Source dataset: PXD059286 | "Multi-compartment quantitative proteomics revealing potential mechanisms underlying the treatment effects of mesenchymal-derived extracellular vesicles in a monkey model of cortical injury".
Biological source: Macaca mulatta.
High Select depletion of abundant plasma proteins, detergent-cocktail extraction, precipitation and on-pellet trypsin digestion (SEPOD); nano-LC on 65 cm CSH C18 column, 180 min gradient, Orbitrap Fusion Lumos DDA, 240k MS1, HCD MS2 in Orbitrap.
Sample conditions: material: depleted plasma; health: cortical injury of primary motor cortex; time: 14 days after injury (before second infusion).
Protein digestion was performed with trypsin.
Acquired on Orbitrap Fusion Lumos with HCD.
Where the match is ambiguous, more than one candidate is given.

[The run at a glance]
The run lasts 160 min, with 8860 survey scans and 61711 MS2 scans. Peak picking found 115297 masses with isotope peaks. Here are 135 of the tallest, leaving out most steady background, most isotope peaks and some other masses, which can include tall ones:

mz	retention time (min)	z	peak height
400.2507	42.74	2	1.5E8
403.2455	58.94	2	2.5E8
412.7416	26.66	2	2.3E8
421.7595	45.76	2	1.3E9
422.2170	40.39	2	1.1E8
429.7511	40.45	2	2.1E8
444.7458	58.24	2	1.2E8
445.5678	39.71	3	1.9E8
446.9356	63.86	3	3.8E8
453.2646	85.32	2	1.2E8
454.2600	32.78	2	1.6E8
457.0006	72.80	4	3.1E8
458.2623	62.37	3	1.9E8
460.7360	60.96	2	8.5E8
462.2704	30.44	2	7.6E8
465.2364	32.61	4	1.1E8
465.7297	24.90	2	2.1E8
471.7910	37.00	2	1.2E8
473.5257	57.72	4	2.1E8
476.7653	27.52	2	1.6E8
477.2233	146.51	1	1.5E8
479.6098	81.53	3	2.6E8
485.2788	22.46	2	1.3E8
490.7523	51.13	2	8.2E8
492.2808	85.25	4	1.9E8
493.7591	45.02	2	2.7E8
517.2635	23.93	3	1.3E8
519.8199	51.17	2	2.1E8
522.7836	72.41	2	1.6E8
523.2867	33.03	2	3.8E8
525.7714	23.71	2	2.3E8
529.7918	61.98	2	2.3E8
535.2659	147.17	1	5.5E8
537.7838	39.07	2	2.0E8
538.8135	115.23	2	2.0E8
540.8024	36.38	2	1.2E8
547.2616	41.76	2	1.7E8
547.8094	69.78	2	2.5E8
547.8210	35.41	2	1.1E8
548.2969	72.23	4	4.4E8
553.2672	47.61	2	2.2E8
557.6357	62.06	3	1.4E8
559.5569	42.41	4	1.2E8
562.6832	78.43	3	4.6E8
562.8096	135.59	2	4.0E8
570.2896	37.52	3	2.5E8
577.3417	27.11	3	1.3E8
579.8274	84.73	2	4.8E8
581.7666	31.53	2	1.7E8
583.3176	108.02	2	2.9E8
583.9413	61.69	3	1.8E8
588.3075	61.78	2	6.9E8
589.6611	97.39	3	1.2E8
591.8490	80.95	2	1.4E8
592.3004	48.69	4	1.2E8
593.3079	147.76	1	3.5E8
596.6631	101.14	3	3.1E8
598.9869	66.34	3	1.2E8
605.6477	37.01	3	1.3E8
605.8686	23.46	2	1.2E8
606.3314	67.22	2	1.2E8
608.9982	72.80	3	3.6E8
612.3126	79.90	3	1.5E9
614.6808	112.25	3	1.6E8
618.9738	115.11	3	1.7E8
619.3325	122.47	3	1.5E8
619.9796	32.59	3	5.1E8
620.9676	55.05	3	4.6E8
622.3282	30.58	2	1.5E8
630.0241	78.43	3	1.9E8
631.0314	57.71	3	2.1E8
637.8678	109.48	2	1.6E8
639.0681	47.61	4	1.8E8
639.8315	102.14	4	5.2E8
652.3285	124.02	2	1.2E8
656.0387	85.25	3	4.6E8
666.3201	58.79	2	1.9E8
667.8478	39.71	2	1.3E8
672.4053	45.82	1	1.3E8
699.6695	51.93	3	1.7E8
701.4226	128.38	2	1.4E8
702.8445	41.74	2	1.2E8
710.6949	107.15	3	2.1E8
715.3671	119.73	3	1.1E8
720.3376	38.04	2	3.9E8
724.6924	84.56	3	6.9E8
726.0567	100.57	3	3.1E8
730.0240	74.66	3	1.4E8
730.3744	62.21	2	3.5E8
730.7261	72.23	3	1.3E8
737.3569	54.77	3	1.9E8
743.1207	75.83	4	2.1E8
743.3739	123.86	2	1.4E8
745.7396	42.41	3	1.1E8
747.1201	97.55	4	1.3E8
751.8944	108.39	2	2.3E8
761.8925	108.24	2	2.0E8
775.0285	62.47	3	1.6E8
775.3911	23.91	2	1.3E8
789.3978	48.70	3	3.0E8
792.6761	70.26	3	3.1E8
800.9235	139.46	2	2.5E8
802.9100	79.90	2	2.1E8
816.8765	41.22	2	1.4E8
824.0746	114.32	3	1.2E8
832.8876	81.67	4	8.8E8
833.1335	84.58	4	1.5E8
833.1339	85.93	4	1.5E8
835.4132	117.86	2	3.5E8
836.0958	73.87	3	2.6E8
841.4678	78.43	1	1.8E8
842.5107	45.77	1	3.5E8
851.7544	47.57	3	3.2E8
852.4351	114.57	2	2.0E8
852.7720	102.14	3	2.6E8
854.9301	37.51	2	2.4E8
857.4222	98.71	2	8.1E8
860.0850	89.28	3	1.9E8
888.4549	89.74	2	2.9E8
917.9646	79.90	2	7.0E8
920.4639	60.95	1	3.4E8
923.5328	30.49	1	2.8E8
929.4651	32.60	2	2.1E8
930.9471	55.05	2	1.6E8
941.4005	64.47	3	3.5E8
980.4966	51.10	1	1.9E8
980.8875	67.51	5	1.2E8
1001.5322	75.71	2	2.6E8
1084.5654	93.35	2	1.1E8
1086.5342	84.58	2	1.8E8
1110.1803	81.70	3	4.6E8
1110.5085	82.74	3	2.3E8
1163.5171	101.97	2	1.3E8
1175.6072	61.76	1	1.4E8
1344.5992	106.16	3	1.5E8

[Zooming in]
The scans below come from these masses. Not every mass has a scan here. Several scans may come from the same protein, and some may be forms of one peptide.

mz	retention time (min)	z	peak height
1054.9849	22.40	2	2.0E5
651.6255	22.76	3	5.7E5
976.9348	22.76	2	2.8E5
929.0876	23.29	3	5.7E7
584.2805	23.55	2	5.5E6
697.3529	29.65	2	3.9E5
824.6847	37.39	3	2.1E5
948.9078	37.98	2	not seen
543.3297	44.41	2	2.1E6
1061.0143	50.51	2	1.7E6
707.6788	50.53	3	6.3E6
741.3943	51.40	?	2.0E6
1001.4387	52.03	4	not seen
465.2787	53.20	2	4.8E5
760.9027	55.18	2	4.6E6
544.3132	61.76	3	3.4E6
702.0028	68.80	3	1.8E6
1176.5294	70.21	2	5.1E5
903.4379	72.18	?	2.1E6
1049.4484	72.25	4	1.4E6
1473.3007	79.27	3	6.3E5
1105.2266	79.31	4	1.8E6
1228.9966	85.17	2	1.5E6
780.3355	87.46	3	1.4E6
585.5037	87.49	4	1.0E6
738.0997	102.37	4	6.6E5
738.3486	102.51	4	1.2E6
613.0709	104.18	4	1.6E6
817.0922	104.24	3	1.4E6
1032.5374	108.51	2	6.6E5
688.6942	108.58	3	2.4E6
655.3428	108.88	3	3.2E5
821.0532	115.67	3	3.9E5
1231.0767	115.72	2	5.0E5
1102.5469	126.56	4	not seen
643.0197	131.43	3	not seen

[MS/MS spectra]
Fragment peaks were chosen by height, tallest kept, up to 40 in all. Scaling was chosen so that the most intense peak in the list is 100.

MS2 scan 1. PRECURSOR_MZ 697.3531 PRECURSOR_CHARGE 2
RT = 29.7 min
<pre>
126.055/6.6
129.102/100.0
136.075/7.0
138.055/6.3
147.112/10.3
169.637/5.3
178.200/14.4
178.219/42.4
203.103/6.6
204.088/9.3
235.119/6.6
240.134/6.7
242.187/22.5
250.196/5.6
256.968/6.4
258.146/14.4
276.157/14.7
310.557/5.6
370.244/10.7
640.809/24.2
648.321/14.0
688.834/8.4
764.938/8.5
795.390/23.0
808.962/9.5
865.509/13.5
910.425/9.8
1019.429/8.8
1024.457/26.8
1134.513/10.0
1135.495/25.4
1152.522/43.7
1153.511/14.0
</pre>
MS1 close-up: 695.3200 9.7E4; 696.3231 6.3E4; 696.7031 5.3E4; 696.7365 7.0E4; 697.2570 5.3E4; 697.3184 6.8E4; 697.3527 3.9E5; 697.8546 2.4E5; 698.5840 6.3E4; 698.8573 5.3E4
Candidate sequences:
  LKQNDFGSVEEK [secure, 99%]
Protein: Complement component C7 (C7, A0A1D5Q0A8)
Peak identities:
147.112  y1
276.157  y2
648.321  y6
795.390  y7
910.425  y8
1024.457  y9
1152.522  y10
640.809  y11^2
242.187  b2
370.244  b3
129.102  y1-H2O
258.146  y2-H2O
1134.513  y10-H2O
1135.495  y10-NH3
688.834  p-NH3^2

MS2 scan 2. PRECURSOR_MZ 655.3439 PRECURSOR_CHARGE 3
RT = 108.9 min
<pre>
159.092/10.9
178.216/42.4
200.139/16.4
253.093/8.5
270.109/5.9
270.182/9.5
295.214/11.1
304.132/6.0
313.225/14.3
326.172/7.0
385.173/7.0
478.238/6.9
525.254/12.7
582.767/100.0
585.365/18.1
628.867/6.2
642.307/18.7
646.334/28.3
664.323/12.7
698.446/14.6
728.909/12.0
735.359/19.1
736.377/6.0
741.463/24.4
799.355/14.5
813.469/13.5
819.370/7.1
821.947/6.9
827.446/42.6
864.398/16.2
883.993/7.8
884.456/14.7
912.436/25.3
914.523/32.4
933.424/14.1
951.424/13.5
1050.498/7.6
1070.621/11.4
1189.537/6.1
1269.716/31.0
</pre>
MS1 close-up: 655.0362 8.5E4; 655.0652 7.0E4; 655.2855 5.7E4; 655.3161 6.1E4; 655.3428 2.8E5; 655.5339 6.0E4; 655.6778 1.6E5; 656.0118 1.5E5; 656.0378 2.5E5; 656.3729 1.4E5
Candidate sequences:
  RYSAWAESVTDLPEVIK [secure, 99%]
Protein: Complement component C7 (C7, A0A1D5Q0A8)
Peak identities:
585.365  y5
698.446  y6
813.469  y7
914.523  y8
478.238  b4
664.323  b5
735.359  b6
864.398  b7
951.424  b8
1050.498  b9
933.424  b8-H2O
326.172  int. DLP
159.092  Imm-W

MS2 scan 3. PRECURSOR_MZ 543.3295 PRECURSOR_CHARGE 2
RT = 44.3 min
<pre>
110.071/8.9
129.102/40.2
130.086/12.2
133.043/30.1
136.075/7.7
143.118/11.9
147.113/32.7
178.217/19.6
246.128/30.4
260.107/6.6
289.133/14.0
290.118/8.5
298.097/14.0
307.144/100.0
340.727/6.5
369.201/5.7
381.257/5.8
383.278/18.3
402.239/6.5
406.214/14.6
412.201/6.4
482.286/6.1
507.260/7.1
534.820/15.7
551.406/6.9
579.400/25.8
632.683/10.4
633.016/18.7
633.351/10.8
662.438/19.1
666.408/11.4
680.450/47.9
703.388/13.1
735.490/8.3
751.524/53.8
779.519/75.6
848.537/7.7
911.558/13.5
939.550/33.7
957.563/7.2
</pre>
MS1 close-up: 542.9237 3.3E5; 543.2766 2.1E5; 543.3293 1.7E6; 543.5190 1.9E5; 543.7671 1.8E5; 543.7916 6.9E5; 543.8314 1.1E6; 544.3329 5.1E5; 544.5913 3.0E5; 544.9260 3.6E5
Candidate sequences:
  RILPVTVC[+57.0215]K [secure, 99%]
Protein: Complement component C7 (C7, A0A1D5Q0A8)
Peak identities:
147.113  y1
307.144  y2
406.214  y3
507.260  y4
703.388  y6
383.278  b3
579.400  b5
680.450  b6
340.727  b6^2
779.519  b7
939.550  b8
129.102  y1-H2O
130.086  y1-NH3
289.133  y2-H2O
290.118  y2-NH3
662.438  b6-H2O
381.257  b7-H2O^2
551.406  a5
751.524  a7
911.558  a8
534.820  p-NH3^2
260.107  int. VC[+57.0215]
133.043  Imm-C(cam)

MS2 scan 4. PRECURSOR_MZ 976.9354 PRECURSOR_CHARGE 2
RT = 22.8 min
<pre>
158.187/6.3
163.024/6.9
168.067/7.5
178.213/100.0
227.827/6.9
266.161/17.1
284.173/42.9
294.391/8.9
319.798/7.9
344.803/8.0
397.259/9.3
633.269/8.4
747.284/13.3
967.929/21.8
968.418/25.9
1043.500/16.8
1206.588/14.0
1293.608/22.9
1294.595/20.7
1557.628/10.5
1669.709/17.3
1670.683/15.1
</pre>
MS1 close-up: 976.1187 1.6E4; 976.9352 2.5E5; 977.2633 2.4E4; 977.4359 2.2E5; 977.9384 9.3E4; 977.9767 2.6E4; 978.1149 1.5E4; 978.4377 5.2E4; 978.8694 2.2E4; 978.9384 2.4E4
Candidate sequences:
  SSSSSSHSYSSQTNEIHK [probable, 90%]
Protein: Complement component C7 (C7, A0A1D5Q0A8)
Peak identities:
284.173  y2
397.259  y3
1043.500  y9
1206.588  y10
1293.608  y11
747.284  b8
1669.709  b16
266.161  y2-H2O
967.929  p-H2O^2
968.418  p-NH3^2

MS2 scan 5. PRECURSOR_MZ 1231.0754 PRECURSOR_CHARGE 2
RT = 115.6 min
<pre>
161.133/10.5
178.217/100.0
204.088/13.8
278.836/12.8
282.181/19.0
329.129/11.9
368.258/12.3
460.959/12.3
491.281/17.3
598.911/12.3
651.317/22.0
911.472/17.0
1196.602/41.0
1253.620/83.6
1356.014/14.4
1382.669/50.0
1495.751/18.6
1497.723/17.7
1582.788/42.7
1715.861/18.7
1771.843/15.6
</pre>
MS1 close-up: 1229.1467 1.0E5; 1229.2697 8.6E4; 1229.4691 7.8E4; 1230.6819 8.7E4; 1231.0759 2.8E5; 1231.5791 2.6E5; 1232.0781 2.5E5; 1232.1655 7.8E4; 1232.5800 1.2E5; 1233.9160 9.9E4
Candidate sequences:
  VTVSC[+57.0215]SGGMSLEGPSTFLC[+57.0215]GSSLK [probable, 90%]
Protein: Complement component C7 (C7, A0A1D5Q0A8)
Peak identities:
491.281  y5
651.317  y6
911.472  y8
1196.602  y11
1253.620  y12
1382.669  y13
1495.751  y14
1582.788  y15
282.181  b3-H2O

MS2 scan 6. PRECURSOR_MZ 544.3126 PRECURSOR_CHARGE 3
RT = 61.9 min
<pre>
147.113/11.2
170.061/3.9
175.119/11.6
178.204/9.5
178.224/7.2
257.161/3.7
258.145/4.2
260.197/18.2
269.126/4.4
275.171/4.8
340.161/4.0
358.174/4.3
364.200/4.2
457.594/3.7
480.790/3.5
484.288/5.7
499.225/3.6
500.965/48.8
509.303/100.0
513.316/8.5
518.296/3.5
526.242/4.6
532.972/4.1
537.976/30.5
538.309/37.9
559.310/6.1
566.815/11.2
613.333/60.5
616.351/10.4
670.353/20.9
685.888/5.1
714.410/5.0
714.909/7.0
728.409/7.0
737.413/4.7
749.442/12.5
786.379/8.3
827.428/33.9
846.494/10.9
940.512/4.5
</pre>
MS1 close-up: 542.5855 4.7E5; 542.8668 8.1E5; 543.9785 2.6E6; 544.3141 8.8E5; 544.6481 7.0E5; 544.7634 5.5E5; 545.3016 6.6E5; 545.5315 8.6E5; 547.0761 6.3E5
Candidate sequences: none found

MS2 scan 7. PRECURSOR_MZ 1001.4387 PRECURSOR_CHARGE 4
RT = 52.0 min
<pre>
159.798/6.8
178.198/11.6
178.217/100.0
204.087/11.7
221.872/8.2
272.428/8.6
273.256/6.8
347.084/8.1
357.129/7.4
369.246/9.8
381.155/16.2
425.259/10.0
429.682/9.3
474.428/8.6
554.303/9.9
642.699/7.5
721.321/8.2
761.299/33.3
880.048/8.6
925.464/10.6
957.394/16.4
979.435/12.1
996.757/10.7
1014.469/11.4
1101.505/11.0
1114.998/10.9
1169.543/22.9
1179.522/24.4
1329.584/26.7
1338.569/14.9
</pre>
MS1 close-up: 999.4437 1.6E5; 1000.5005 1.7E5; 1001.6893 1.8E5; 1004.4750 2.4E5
Candidate sequences:
  SREC[+57.0215]NNPPPSGGGRTC[+57.0215]IGETTESTQC[+57.0215]EDEELEHLR [probable, 90%]
Protein: Complement component C7 (C7, A0A1D5Q0A8)
Peak identities:
425.259  y3
554.303  y4
925.464  y7
1169.543  y9
1329.584  y10
761.299  b6
381.155  b6^2
429.682  b7^2
1114.998  b21^2
1179.522  b22^2
1338.569  y22-NH3^2

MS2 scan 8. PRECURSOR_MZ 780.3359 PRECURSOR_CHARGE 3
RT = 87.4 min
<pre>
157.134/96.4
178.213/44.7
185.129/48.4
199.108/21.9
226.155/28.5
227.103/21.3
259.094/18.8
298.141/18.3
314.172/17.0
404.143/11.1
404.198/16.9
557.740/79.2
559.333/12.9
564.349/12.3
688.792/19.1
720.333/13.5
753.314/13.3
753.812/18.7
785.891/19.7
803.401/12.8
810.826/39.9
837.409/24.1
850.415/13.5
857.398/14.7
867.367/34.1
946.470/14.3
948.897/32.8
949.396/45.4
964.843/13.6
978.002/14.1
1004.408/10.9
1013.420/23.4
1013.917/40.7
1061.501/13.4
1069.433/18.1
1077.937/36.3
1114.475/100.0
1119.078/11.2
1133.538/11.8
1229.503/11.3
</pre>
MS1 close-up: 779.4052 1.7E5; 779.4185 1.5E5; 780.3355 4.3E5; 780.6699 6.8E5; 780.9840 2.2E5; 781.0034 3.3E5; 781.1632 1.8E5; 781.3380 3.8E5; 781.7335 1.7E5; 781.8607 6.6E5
Candidate sequences:
  ALEEYLDEFDPC[+57.0215]HC[+57.0215]RPC[+57.0215]K [secure, 99%]
Protein: Complement component C7 (C7, A0A1D5Q0A8)
Peak identities:
404.198  y3
720.333  y5
857.398  y6
1114.475  y8
557.740  y8^2
1229.503  y9
688.792  y10^2
753.314  y11^2
810.826  y12^2
867.367  y13^2
948.897  y14^2
1013.420  y15^2
1077.937  y16^2
185.129  b2
314.172  b3
1004.408  y15-H2O^2
1069.433  y16-NH3^2
157.134  a2
259.094  int. EE
753.812  y11^2 13C
949.396  y14^2 13C
1013.917  y15^2 13C

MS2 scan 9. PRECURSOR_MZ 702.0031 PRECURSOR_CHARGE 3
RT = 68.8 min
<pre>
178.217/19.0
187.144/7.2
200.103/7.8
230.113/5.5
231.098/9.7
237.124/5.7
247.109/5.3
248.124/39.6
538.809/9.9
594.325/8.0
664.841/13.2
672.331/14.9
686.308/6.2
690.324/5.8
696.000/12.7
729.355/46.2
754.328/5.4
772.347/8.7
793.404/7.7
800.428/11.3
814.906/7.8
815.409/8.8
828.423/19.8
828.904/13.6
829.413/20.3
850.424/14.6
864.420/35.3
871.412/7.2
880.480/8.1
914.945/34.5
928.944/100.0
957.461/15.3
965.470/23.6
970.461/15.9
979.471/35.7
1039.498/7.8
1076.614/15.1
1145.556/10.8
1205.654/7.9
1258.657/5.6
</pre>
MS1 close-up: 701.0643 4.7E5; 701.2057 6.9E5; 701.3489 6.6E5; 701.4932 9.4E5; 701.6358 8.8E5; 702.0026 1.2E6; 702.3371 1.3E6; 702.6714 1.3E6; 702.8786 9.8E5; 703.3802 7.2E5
Candidate sequences:
  C[+57.0215]RGQ[-17.0265]SISVTSIRPC[+57.0215]AAETQ [outside chance, 35%]
Protein: Complement component C7 (C7, A0A1D5Q0A8), if the peptide is right
Peak identities:
248.124  y2
772.347  b7
871.412  b8
664.841  b12^2
828.904  b15^2
864.420  b16^2
928.944  b17^2
979.471  b18^2
230.113  y2-H2O
231.098  y2-NH3
754.328  b7-H2O
970.461  b18-H2O^2
696.000  p-H2O^3
829.413  b15^2 13C

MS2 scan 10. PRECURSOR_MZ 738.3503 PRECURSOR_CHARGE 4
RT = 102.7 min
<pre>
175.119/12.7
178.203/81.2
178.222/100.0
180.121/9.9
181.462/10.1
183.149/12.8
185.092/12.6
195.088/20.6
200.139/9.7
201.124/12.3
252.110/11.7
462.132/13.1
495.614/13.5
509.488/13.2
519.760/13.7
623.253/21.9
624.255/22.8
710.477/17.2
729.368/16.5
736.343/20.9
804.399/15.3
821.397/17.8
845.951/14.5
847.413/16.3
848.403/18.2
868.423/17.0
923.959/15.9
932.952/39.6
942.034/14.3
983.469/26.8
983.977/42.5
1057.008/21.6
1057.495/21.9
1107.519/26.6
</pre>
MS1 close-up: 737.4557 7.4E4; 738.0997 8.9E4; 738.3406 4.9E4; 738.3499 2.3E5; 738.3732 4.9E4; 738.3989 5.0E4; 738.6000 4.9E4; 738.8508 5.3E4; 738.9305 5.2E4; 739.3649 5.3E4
Candidate sequences:
  GHGAANDLTFTEEVDMKEMEKALQER at M+1 [probable, 90%]
Protein: Inter-alpha-trypsin inhibitor heavy chain H3 (ITIH3, F7GAT4)
Peak identities:
175.119  y1
868.423  y14^2
932.952  y15^2
983.469  y16^2
1057.008  y17^2
1107.519  y18^2
195.088  b2
252.110  b3
623.253  b7
736.343  b8
624.255  b7 13C
983.977  y16^2 13C

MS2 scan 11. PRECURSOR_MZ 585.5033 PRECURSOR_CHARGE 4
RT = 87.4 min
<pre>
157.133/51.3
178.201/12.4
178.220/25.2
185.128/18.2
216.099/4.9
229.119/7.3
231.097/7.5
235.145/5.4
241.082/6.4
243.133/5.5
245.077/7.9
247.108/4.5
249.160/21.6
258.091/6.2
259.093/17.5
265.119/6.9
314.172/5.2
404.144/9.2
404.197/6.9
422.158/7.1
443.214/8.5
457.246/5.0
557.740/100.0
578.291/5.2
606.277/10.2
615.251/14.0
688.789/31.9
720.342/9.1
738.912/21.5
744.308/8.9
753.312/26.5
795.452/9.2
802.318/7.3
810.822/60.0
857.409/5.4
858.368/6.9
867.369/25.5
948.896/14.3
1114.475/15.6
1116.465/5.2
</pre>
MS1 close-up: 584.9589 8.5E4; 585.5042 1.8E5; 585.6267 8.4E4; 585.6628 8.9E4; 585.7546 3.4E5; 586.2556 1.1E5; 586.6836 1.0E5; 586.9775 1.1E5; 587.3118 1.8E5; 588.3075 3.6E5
The same neutral mass as scan 8, in a different charge state and at about the same time. Recurring here: that scan's y3, y8, y8^2, y10^2, y11^2, y12^2, y13^2 and y14^2.
Candidate sequences:
  ALEEYLDEFDPC[+57.0215]HC[+57.0215]RPC[+57.0215]K [secure, 99%]
Protein: Complement component C7 (C7, A0A1D5Q0A8)
Peak identities:
404.197  y3
1114.475  y8
557.740  y8^2
615.251  y9^2
688.789  y10^2
753.312  y11^2
810.822  y12^2
867.369  y13^2
948.896  y14^2
185.128  b2
314.172  b3
443.214  b4
606.277  b5
744.308  y11-H2O^2
802.318  y12-NH3^2
858.368  y13-H2O^2
157.133  a2
229.119  int. LD
231.097  int. EE-CO
241.082  int. EE-H2O
243.133  int. LE
245.077  int. DE
258.091  int. PC[+57.0215]
259.093  int. EE
404.144  int. EEY-H2O
422.158  int. EEY

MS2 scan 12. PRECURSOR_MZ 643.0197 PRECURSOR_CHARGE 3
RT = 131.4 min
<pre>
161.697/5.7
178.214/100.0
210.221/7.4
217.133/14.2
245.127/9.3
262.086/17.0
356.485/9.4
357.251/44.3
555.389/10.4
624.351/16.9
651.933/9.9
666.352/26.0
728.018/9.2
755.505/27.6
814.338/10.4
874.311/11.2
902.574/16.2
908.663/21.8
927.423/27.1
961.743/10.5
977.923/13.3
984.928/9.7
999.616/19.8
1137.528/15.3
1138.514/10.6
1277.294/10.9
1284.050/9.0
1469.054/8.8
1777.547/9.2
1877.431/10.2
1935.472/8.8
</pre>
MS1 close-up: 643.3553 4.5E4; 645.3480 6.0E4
Candidate sequences: no peptide assigned
Part of the spectrum fits: TC[+57.0215]PKPDDLPFSIVVPLK [z=3] - b2 262.086, y3 357.251, y5 555.389, y7 755.505, b7 814.338, y8 902.574, b8 927.423

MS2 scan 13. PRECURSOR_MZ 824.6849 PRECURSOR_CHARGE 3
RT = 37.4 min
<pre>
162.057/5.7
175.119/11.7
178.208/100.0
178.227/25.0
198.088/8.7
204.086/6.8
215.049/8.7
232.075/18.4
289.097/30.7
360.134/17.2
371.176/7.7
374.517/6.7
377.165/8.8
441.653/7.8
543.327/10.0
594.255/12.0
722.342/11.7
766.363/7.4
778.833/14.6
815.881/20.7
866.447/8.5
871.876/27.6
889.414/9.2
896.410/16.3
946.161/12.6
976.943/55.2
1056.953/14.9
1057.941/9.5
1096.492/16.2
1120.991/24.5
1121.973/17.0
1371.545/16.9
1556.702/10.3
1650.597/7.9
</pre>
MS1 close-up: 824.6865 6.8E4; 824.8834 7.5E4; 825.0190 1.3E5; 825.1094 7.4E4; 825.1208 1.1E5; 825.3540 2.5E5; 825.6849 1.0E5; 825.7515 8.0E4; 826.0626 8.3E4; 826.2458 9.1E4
Candidate sequences:
  AC[+57.0215]GAC[+57.0215]PLWGKC[+57.0215]DAESSKC[+57.0215]VC[+57.0215]R [secure, 99%]
Protein: Complement component C7 (C7, A0A1D5Q0A8)
Peak identities:
175.119  y1
594.255  y4
722.342  y5
896.410  y7
1096.492  y9
1371.545  y11
778.833  y13^2
871.876  y14^2
976.943  y16^2
1056.953  y17^2
1120.991  y19^2
232.075  b2
289.097  b3
360.134  b4
371.176  int. C[+57.0215]PL

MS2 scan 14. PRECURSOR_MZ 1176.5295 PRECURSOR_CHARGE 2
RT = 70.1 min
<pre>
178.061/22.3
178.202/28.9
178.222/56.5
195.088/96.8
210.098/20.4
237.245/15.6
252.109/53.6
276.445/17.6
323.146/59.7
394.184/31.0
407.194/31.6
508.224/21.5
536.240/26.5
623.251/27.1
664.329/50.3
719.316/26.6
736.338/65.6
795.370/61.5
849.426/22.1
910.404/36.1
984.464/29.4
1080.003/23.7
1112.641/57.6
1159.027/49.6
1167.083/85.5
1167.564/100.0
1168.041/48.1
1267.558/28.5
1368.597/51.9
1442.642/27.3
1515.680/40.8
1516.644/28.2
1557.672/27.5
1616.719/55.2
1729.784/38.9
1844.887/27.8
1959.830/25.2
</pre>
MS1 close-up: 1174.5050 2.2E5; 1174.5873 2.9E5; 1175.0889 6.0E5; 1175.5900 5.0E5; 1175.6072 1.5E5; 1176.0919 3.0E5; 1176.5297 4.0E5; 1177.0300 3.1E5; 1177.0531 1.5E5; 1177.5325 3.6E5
Candidate sequences:
  GHGAANDLTFTEEVDMKEMEK [secure, 99%]
Protein: Inter-alpha-trypsin inhibitor heavy chain H3 (ITIH3, F7GAT4)
Peak identities:
407.194  y3
536.240  y4
664.329  y5
795.370  y6
910.404  y7
1267.558  y10
1368.597  y11
1515.680  y12
1616.719  y13
1729.784  y14
195.088  b2
252.109  b3
323.146  b4
394.184  b5
508.224  b6
623.251  b7
736.338  b8
984.464  b10
1442.642  b14
1557.672  b15
719.316  b8-NH3

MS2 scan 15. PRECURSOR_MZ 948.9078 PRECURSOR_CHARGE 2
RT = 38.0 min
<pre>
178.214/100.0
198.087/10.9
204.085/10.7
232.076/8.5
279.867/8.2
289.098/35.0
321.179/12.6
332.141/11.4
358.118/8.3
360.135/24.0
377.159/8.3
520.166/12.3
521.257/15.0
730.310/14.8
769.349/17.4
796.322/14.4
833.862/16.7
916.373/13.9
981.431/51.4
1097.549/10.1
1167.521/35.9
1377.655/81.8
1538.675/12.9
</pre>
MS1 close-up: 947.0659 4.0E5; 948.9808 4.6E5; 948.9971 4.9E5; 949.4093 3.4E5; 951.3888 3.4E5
Against scan 13, the neutral mass is about 575.23 Da lighter. Recurring here: scan 13's b2, b3 and b4. Moved by the same mass, divided by the ion's charge: that scan's y7 to 321.179 (y3 here), y9 to 521.257 (y5 here), y11 to 796.322 (y7 here), y17^2 to 769.349 (y13^2 here).
Candidate sequences:
  AC[+57.0215]GAC[+57.0215]PLWGKC[+57.0215]DAESSK [secure, 99%]
Protein: Complement component C7 (C7, A0A1D5Q0A8)
Peak identities:
321.179  y3
521.257  y5
796.322  y7
981.431  y9
1167.521  y10
1377.655  y12
769.349  y13^2
232.076  b2
289.098  b3
360.135  b4
520.166  b5
730.310  b7
916.373  b8
204.085  a2
332.141  a4

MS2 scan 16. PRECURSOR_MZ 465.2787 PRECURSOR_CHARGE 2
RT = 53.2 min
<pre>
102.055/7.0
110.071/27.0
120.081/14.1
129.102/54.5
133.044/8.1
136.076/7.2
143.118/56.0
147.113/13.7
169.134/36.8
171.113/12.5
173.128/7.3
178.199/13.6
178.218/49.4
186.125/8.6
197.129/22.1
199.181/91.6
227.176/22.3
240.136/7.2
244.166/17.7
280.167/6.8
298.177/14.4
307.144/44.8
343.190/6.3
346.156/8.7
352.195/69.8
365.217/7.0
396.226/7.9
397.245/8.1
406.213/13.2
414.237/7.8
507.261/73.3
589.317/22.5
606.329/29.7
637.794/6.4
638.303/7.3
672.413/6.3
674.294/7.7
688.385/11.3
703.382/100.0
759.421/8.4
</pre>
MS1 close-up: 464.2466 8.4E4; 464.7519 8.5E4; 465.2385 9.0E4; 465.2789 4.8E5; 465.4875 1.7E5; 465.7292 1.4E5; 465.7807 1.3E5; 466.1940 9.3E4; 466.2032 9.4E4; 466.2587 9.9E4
Relative to scan 3, the neutral mass is about 156.10 Da lighter. Shared peaks include scan 3's y1, y2, y3, y4 and y6. Moved by the same mass: scan 3's b3 to 227.176 (b2 here).
Candidate sequences:
  ILPVTVC[+57.0215]K [secure, 99%]
Protein: Complement component C7 (C7, A0A1D5Q0A8)
Peak identities:
147.113  y1
307.144  y2
406.213  y3
507.261  y4
606.329  y5
703.382  y6
352.195  y6^2
227.176  b2
129.102  y1-H2O
343.190  y6-H2O^2
199.181  a2
169.134  int. PV-CO
197.129  int. PV
280.167  int. PVT-H2O
298.177  int. PVT
397.245  int. PVTV
133.044  Imm-C(cam)

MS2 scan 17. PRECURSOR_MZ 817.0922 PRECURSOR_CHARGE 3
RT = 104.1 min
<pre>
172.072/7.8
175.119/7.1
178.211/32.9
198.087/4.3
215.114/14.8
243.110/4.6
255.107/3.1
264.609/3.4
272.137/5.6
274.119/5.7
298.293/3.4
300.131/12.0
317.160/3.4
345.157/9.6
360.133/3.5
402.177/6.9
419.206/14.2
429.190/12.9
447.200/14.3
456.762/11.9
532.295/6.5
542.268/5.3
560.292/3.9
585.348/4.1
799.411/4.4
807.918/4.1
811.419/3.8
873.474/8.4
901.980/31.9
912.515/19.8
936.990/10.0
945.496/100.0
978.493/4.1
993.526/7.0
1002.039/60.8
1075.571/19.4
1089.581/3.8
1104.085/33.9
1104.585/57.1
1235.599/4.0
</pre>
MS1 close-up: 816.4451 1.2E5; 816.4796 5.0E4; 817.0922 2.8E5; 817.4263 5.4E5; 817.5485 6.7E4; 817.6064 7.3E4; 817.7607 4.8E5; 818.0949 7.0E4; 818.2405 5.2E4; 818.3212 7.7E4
Candidate sequences:
  GGGAGFISGLSYLELDNPAGNKRR [probable, 90%]
Protein: Complement component C7 (C7, A0A1D5Q0A8)
Peak identities:
175.119  y1
912.515  y8
456.762  y8^2
873.474  y15^2
901.980  y16^2
945.496  y17^2
1002.039  y18^2
1075.571  y19^2
1104.085  y20^2
172.072  b3
243.110  b4
300.131  b5
447.200  b6
807.918  y14-H2O^2
936.990  y17-NH3^2
993.526  y18-NH3^2
429.190  b6-H2O
542.268  b7-H2O
799.411  b10-H2O
215.114  a4
272.137  a5
419.206  a6
811.419  p-NH3^3
1104.585  y20^2 13C

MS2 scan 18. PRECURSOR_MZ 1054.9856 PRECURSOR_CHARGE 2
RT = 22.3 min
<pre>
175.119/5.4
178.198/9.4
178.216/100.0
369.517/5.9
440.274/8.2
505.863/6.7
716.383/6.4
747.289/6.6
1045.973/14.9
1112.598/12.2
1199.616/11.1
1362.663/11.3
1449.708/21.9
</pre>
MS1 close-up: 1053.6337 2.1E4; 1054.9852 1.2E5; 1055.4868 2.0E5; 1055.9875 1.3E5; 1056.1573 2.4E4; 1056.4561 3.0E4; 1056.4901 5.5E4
Relative to scan 4, this peptide measures about 156.10 Da heavier. The peaks in common include scan 4's b8. Moved by the same mass: scan 4's y2 to 440.274 (y3 here), y9 to 1199.616 (y10 here), y10 to 1362.663 (y11 here), y11 to 1449.708 (y12 here).
Candidate sequences:
  SSSSSSHSYSSQTNEIHKR [probable, 90%]
Protein: Complement component C7 (C7, A0A1D5Q0A8)
Peak identities:
175.119  y1
440.274  y3
1112.598  y9
1199.616  y10
1362.663  y11
1449.708  y12
747.289  b8
1045.973  p-H2O^2

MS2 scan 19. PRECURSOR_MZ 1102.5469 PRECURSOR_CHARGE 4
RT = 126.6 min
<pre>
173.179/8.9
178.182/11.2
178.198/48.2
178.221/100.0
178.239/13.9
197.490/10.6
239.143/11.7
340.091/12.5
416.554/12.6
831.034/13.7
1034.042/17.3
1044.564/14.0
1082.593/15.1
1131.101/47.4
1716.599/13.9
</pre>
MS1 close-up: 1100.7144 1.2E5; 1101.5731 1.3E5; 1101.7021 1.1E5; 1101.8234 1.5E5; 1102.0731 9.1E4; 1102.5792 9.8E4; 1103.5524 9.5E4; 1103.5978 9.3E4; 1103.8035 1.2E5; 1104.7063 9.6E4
Candidate sequences: unassigned

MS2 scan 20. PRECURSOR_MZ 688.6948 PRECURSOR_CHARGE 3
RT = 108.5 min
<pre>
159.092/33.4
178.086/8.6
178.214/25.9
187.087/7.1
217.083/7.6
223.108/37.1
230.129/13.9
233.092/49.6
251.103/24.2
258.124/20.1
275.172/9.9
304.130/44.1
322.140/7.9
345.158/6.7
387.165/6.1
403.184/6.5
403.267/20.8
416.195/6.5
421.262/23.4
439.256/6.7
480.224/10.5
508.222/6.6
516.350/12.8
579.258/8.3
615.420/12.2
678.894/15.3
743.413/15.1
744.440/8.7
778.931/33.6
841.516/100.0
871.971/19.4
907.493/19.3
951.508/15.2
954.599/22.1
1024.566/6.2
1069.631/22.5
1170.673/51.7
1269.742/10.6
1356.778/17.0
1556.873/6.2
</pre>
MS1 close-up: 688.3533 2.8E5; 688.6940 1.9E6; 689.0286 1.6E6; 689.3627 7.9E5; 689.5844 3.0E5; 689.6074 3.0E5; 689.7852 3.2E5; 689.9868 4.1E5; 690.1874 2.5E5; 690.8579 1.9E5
Candidate sequences:
  YSAWAESVTDLPEVIKQK [secure, 99%]
Protein: Complement component C7 (C7, A0A1D5Q0A8)
Peak identities:
275.172  y2
403.267  y3
516.350  y4
615.420  y5
841.516  y7
421.262  y7^2
954.599  y8
1069.631  y9
1170.673  y10
1269.742  y11
1356.778  y12
678.894  y12^2
743.413  y13^2
778.931  y14^2
871.971  y15^2
907.493  y16^2
251.103  b2
322.140  b3
508.222  b4
579.258  b5
233.092  b2-H2O
304.130  b3-H2O
223.108  a2
480.224  a4
217.083  int. ES
230.129  int. AW-CO
258.124  int. AW
345.158  int. SAW
387.165  int. WAE
403.184  int. SVTD
416.195  int. SAWA
439.256  int. LPEV
159.092  Imm-W

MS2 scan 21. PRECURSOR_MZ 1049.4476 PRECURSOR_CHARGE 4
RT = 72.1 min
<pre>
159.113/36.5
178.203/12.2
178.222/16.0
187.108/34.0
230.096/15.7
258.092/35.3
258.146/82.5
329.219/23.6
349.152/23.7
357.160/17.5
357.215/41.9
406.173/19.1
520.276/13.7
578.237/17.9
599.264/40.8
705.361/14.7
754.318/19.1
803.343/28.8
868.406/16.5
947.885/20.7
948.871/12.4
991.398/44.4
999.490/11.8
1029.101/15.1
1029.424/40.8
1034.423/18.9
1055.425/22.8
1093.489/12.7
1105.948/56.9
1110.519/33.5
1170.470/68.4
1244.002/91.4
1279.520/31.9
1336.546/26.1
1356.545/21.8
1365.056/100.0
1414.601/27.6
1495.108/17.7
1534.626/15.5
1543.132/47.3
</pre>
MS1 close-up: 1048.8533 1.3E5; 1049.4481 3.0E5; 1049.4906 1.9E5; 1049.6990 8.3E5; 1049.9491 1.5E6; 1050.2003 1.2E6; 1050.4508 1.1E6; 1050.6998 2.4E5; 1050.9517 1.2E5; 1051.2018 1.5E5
Candidate sequences:
  SVAVYGQYGGQPC[+57.0215]VGNAFETQSC[+57.0215]EPTRGC[+57.0215]PTEEGC[+57.0215]GER [secure, 99%]
Protein: Complement component C7 (C7, A0A1D5Q0A8)
Peak identities:
578.237  y5
1034.423  y9
803.343  y14^2
947.885  y16^2
991.398  y17^2
1055.425  y18^2
1105.948  y19^2
1170.470  y20^2
1244.002  y21^2
1279.520  y22^2
1336.546  y23^2
1365.056  y24^2
1414.601  y25^2
1543.132  y27^2
187.108  b2
258.146  b3
357.215  b4
520.276  b5
705.361  b7
1110.519  b11
1356.545  y24-NH3^2
1534.626  y27-NH3^2
1093.489  b11-NH3
159.113  a2
329.219  a4
230.096  int. PC[+57.0215]-CO
258.092  int. PC[+57.0215]
349.152  int. YGQ
357.160  int. PC[+57.0215]V
406.173  int. GQYG
599.264  int. PC[+57.0215]VGNA

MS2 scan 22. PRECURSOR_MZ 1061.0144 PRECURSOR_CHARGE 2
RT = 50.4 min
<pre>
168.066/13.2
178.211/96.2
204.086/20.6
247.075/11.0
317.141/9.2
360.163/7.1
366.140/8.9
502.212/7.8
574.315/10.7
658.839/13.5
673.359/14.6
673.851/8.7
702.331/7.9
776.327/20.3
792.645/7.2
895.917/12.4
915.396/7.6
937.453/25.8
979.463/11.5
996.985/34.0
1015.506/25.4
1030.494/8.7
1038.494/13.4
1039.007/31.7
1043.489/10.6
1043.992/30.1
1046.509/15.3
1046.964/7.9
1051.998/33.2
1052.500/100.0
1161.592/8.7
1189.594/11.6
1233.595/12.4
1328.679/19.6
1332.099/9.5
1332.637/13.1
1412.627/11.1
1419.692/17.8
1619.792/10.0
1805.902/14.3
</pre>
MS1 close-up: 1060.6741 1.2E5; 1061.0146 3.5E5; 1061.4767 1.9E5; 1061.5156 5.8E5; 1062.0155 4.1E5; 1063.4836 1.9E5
Candidate sequences:
  C[+57.0215]RGQSISVTSIRPC[+57.0215]AAETQ [probable, 90%]
Protein: Complement component C7 (C7, A0A1D5Q0A8)
Peak identities:
776.327  y7
1233.595  y11
1332.637  y12
1419.692  y13
1619.792  y15
317.141  b2
502.212  b4
702.331  b6
1189.594  b11
673.359  b12^2
937.453  b17^2
915.396  y8-NH3
1328.679  b12-NH3
979.463  b18-NH3^2
1051.998  p-H2O^2
1052.500  p-NH3^2

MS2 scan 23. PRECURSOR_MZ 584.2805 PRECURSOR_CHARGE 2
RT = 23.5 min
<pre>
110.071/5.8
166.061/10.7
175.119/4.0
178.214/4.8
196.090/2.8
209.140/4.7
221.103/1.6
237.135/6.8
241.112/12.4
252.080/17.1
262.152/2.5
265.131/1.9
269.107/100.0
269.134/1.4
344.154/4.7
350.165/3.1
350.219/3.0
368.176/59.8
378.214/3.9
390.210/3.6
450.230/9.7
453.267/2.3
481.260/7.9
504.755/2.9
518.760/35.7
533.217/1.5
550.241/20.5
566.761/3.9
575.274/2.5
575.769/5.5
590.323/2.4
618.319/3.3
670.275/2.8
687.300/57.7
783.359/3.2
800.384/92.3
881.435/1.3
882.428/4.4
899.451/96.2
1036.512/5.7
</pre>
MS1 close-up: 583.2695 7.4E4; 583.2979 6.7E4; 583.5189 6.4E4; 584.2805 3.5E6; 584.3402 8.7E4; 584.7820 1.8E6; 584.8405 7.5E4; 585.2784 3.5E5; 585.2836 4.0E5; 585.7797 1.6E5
Candidate sequences:
  MHVLHC[+57.0215]QSR [secure, 99%]
Protein: Complement component C7 (C7, A0A1D5Q0A8)
Peak identities:
175.119  y1
262.152  y2
390.210  y3
550.241  y4
687.300  y5
344.154  y5^2
800.384  y6
899.451  y7
450.230  y7^2
1036.512  y8
518.760  y8^2
269.107  b2
368.176  b3
481.260  b4
618.319  b5
533.217  y4-NH3
670.275  y5-NH3
783.359  y6-NH3
881.435  y7-H2O
882.428  y7-NH3
350.165  b3-H2O
241.112  a2
453.267  a4
590.323  a5
575.274  p-H2O^2
575.769  p-NH3^2
209.140  int. HV-CO
237.135  int. HV
350.219  int. HVL
110.071  Imm-H

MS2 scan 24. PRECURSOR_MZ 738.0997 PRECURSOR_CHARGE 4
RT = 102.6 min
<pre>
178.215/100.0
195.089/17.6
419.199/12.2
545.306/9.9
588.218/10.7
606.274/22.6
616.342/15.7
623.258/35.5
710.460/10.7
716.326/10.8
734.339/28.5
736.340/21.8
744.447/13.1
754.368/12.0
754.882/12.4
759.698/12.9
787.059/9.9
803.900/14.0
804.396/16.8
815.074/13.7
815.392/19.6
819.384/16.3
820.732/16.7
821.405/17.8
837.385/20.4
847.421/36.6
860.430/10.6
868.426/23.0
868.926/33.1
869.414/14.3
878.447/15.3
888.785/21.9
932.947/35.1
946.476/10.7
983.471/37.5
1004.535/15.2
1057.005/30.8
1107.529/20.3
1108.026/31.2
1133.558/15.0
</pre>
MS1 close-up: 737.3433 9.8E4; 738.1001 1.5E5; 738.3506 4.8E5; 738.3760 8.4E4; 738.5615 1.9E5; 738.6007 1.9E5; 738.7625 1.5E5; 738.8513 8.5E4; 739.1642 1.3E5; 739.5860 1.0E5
Compared with scan 14, this peptide measures about 597.33 Da heavier. Shared peaks include that scan's b2, b7 and b8. Shifted by that mass: scan 14's y3 to 1004.535 (y8 here), y4 to 1133.558 (y9 here).
Candidate sequences:
  GHGAANDLTFTEEVDMKEMEKALQER [secure, 99%]
Protein: Inter-alpha-trypsin inhibitor heavy chain H3 (ITIH3, F7GAT4)
Peak identities:
545.306  y4
616.342  y5
744.447  y6
1004.535  y8
1133.558  y9
754.368  y12^2
803.900  y13^2
868.426  y14^2
932.947  y15^2
983.471  y16^2
1057.005  y17^2
1107.529  y18^2
195.089  b2
623.258  b7
736.340  b8
837.385  b9
419.199  b9^2
606.274  b17^3
819.384  b9-H2O
804.396  y13^2 13C
868.926  y14^2 13C
1108.026  y18^2 13C

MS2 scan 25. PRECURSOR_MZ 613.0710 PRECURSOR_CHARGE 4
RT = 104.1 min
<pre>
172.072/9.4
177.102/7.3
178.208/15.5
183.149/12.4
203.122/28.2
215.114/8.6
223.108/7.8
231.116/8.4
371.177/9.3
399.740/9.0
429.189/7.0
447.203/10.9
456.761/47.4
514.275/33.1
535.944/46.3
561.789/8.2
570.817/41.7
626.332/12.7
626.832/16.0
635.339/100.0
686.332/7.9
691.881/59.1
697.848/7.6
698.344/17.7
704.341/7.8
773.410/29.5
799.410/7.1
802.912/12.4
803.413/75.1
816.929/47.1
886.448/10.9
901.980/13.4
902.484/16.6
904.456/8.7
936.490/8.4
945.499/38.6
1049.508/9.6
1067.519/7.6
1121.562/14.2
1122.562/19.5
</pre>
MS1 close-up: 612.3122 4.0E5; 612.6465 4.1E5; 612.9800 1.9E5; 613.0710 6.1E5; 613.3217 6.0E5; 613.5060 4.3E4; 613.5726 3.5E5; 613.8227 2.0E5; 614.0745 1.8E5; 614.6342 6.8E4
The same neutral mass as scan 17, at another charge and at about the same time. Recurring here: scan 17's b3, b6, y8^2, y16^2 and y17^2.
Candidate sequences:
  GGGAGFISGLSYLELDNPAGNKRR [secure, 99%]
Protein: Complement component C7 (C7, A0A1D5Q0A8)
Peak identities:
399.740  y7^2
456.761  y8^2
514.275  y9^2
570.817  y10^2
635.339  y11^2
691.881  y12^2
773.410  y13^2
816.929  y14^2
901.980  y16^2
945.499  y17^2
172.072  b3
447.203  b6
704.341  b9
904.456  b11
1067.519  b12
626.332  y11-H2O^2
936.490  y17-H2O^2
429.189  b6-H2O
686.332  b9-H2O
799.410  b10-H2O
886.448  b11-H2O
1049.508  b12-H2O
626.832  y11-H2O^2 13C
902.484  y16^2 13C

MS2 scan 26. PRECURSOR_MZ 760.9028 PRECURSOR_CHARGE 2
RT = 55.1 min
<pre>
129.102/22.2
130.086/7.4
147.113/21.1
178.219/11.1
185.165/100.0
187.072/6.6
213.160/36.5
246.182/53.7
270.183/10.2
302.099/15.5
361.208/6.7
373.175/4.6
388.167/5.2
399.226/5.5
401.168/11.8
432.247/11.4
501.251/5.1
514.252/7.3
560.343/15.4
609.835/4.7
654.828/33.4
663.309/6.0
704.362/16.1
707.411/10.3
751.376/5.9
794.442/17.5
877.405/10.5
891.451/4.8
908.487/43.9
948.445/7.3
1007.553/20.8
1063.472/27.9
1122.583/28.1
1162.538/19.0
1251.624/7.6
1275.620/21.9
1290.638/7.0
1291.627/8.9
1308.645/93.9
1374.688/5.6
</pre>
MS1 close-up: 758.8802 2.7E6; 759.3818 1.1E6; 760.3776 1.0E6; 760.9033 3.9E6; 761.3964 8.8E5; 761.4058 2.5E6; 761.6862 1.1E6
Candidate sequences:
  LVGEDVNSFKADVK [secure, 99%]
Protein: Inter-alpha-trypsin inhibitor heavy chain H3 (ITIH3, F7GAT4)
Peak identities:
147.113  y1
246.182  y2
361.208  y3
432.247  y4
560.343  y5
707.411  y6
794.442  y7
908.487  y8
1007.553  y9
1122.583  y10
1251.624  y11
1308.645  y12
654.828  y12^2
704.362  y13^2
213.160  b2
270.183  b3
399.226  b4
514.252  b5
1275.620  b12
1374.688  b13
129.102  y1-H2O
130.086  y1-NH3
1290.638  y12-H2O
1291.627  y12-NH3
185.165  a2
187.072  int. GE
302.099  int. GED
401.168  int. VGED

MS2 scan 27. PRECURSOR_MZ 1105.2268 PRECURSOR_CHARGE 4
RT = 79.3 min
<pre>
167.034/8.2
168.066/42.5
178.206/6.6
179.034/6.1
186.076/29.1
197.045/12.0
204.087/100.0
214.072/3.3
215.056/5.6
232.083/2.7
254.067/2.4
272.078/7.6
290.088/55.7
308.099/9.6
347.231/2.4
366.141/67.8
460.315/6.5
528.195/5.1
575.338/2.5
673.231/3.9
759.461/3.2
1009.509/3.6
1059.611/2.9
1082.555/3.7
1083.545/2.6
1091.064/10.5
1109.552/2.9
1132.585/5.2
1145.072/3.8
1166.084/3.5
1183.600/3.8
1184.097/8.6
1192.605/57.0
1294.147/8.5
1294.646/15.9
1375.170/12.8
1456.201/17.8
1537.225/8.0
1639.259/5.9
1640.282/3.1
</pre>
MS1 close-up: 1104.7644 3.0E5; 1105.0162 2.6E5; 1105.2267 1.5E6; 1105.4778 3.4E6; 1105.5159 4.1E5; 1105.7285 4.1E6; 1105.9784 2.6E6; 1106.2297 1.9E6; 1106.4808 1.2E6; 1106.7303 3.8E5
Candidate sequences:
  NAHGEEKEN[+2236.7623]LTAQALDLSLK [probable, 90%]
Protein: Inter-alpha-trypsin inhibitor heavy chain H3 (ITIH3, F7GAT4)
Peak identities:
347.231  y3
460.315  y4
575.338  y5
759.461  y7
1059.611  y10
1009.509  b19-NH3^2
168.066  oxonium HexNAc-2H2O
186.076  oxonium HexNAc-H2O
204.087  oxonium HexNAc
290.088  oxonium NeuGc-H2O
308.099  oxonium NeuGc
366.141  oxonium HexHexNAc
528.195  oxonium Hex2HexNAc
1091.064  Y0^2
1192.605  Y1^2
1294.147  Y2^2
1375.170  Y3^2
1456.201  Y4^2
1537.225  Y5^2
1294.646  Y2^2 13C

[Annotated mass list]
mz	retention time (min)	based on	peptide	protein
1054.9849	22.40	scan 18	SSSSSSHSYSSQTNEIHKR	Complement component C7 (A0A1D5Q0A8)
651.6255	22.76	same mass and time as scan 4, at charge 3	SSSSSSHSYSSQTNEIHK	Complement component C7 (A0A1D5Q0A8)
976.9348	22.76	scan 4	SSSSSSHSYSSQTNEIHK	Complement component C7 (A0A1D5Q0A8)
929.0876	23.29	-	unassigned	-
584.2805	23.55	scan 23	MHVLHC[+57.0215]QSR	Complement component C7 (A0A1D5Q0A8)
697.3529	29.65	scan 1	LKQNDFGSVEEK	Complement component C7 (A0A1D5Q0A8)
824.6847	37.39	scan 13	AC[+57.0215]GAC[+57.0215]PLWGKC[+57.0215]DAESSKC[+57.0215]VC[+57.0215]R	Complement component C7 (A0A1D5Q0A8)
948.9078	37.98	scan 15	AC[+57.0215]GAC[+57.0215]PLWGKC[+57.0215]DAESSK	Complement component C7 (A0A1D5Q0A8)
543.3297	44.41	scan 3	RILPVTVC[+57.0215]K	Complement component C7 (A0A1D5Q0A8)
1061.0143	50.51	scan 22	C[+57.0215]RGQSISVTSIRPC[+57.0215]AAETQ	Complement component C7 (A0A1D5Q0A8)
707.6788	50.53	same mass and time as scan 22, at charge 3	C[+57.0215]RGQSISVTSIRPC[+57.0215]AAETQ	Complement component C7 (A0A1D5Q0A8)
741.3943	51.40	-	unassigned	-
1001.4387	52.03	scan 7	SREC[+57.0215]NNPPPSGGGRTC[+57.0215]IGETTESTQC[+57.0215]EDEELEHLR	Complement component C7 (A0A1D5Q0A8)
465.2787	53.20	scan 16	ILPVTVC[+57.0215]K	Complement component C7 (A0A1D5Q0A8)
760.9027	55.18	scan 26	LVGEDVNSFKADVK	ITIH3
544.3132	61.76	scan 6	unassigned	-
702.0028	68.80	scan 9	C[+57.0215]RGQ[-17.0265]SISVTSIRPC[+57.0215]AAETQ (only a guess)	Complement component C7 (A0A1D5Q0A8), if the peptide is right
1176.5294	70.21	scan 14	GHGAANDLTFTEEVDMKEMEK	ITIH3
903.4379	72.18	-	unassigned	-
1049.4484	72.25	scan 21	SVAVYGQYGGQPC[+57.0215]VGNAFETQSC[+57.0215]EPTRGC[+57.0215]PTEEGC[+57.0215]GER	Complement component C7 (A0A1D5Q0A8)
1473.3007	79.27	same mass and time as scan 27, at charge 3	NAHGEEKEN[+2236.7623]LTAQALDLSLK	ITIH3
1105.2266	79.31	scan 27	NAHGEEKEN[+2236.7623]LTAQALDLSLK	ITIH3
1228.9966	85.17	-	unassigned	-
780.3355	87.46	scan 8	ALEEYLDEFDPC[+57.0215]HC[+57.0215]RPC[+57.0215]K	Complement component C7 (A0A1D5Q0A8)
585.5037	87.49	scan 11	ALEEYLDEFDPC[+57.0215]HC[+57.0215]RPC[+57.0215]K	Complement component C7 (A0A1D5Q0A8)
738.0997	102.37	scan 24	GHGAANDLTFTEEVDMKEMEKALQER	ITIH3
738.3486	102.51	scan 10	GHGAANDLTFTEEVDMKEMEKALQER at M+1	ITIH3
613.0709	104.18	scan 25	GGGAGFISGLSYLELDNPAGNKRR	Complement component C7 (A0A1D5Q0A8)
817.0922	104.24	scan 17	GGGAGFISGLSYLELDNPAGNKRR	Complement component C7 (A0A1D5Q0A8)
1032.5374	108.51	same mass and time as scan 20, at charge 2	YSAWAESVTDLPEVIKQK	Complement component C7 (A0A1D5Q0A8)
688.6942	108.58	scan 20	YSAWAESVTDLPEVIKQK	Complement component C7 (A0A1D5Q0A8)
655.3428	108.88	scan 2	RYSAWAESVTDLPEVIK	Complement component C7 (A0A1D5Q0A8)
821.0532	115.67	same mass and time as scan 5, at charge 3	VTVSC[+57.0215]SGGMSLEGPSTFLC[+57.0215]GSSLK	Complement component C7 (A0A1D5Q0A8)
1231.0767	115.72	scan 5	VTVSC[+57.0215]SGGMSLEGPSTFLC[+57.0215]GSSLK	Complement component C7 (A0A1D5Q0A8)
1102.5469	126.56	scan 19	unassigned	-
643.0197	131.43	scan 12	unassigned	-

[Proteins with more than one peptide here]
- Scans 1, 2, 3, 4, 5, 7, 8, 11, 13, 15, 16, 17, 18, 20, 21, 22, 23 and 25: 16 peptides of Complement component C7 (C7, A0A1D5Q0A8). These scans cover residues 63-100, 239-257, 336-347, 391-432, 456-473, 532-566, 667-690, 748-765, 784-804 and 837-855 of its 855 residues. Scan 9 may belong here too.
- Scans 10, 14, 24, 26 and 27: 4 peptides of Inter-alpha-trypsin inhibitor heavy chain H3 (ITIH3, F7GAT4). These scans cover residues 507-546 and 572-591 of its 891 residues.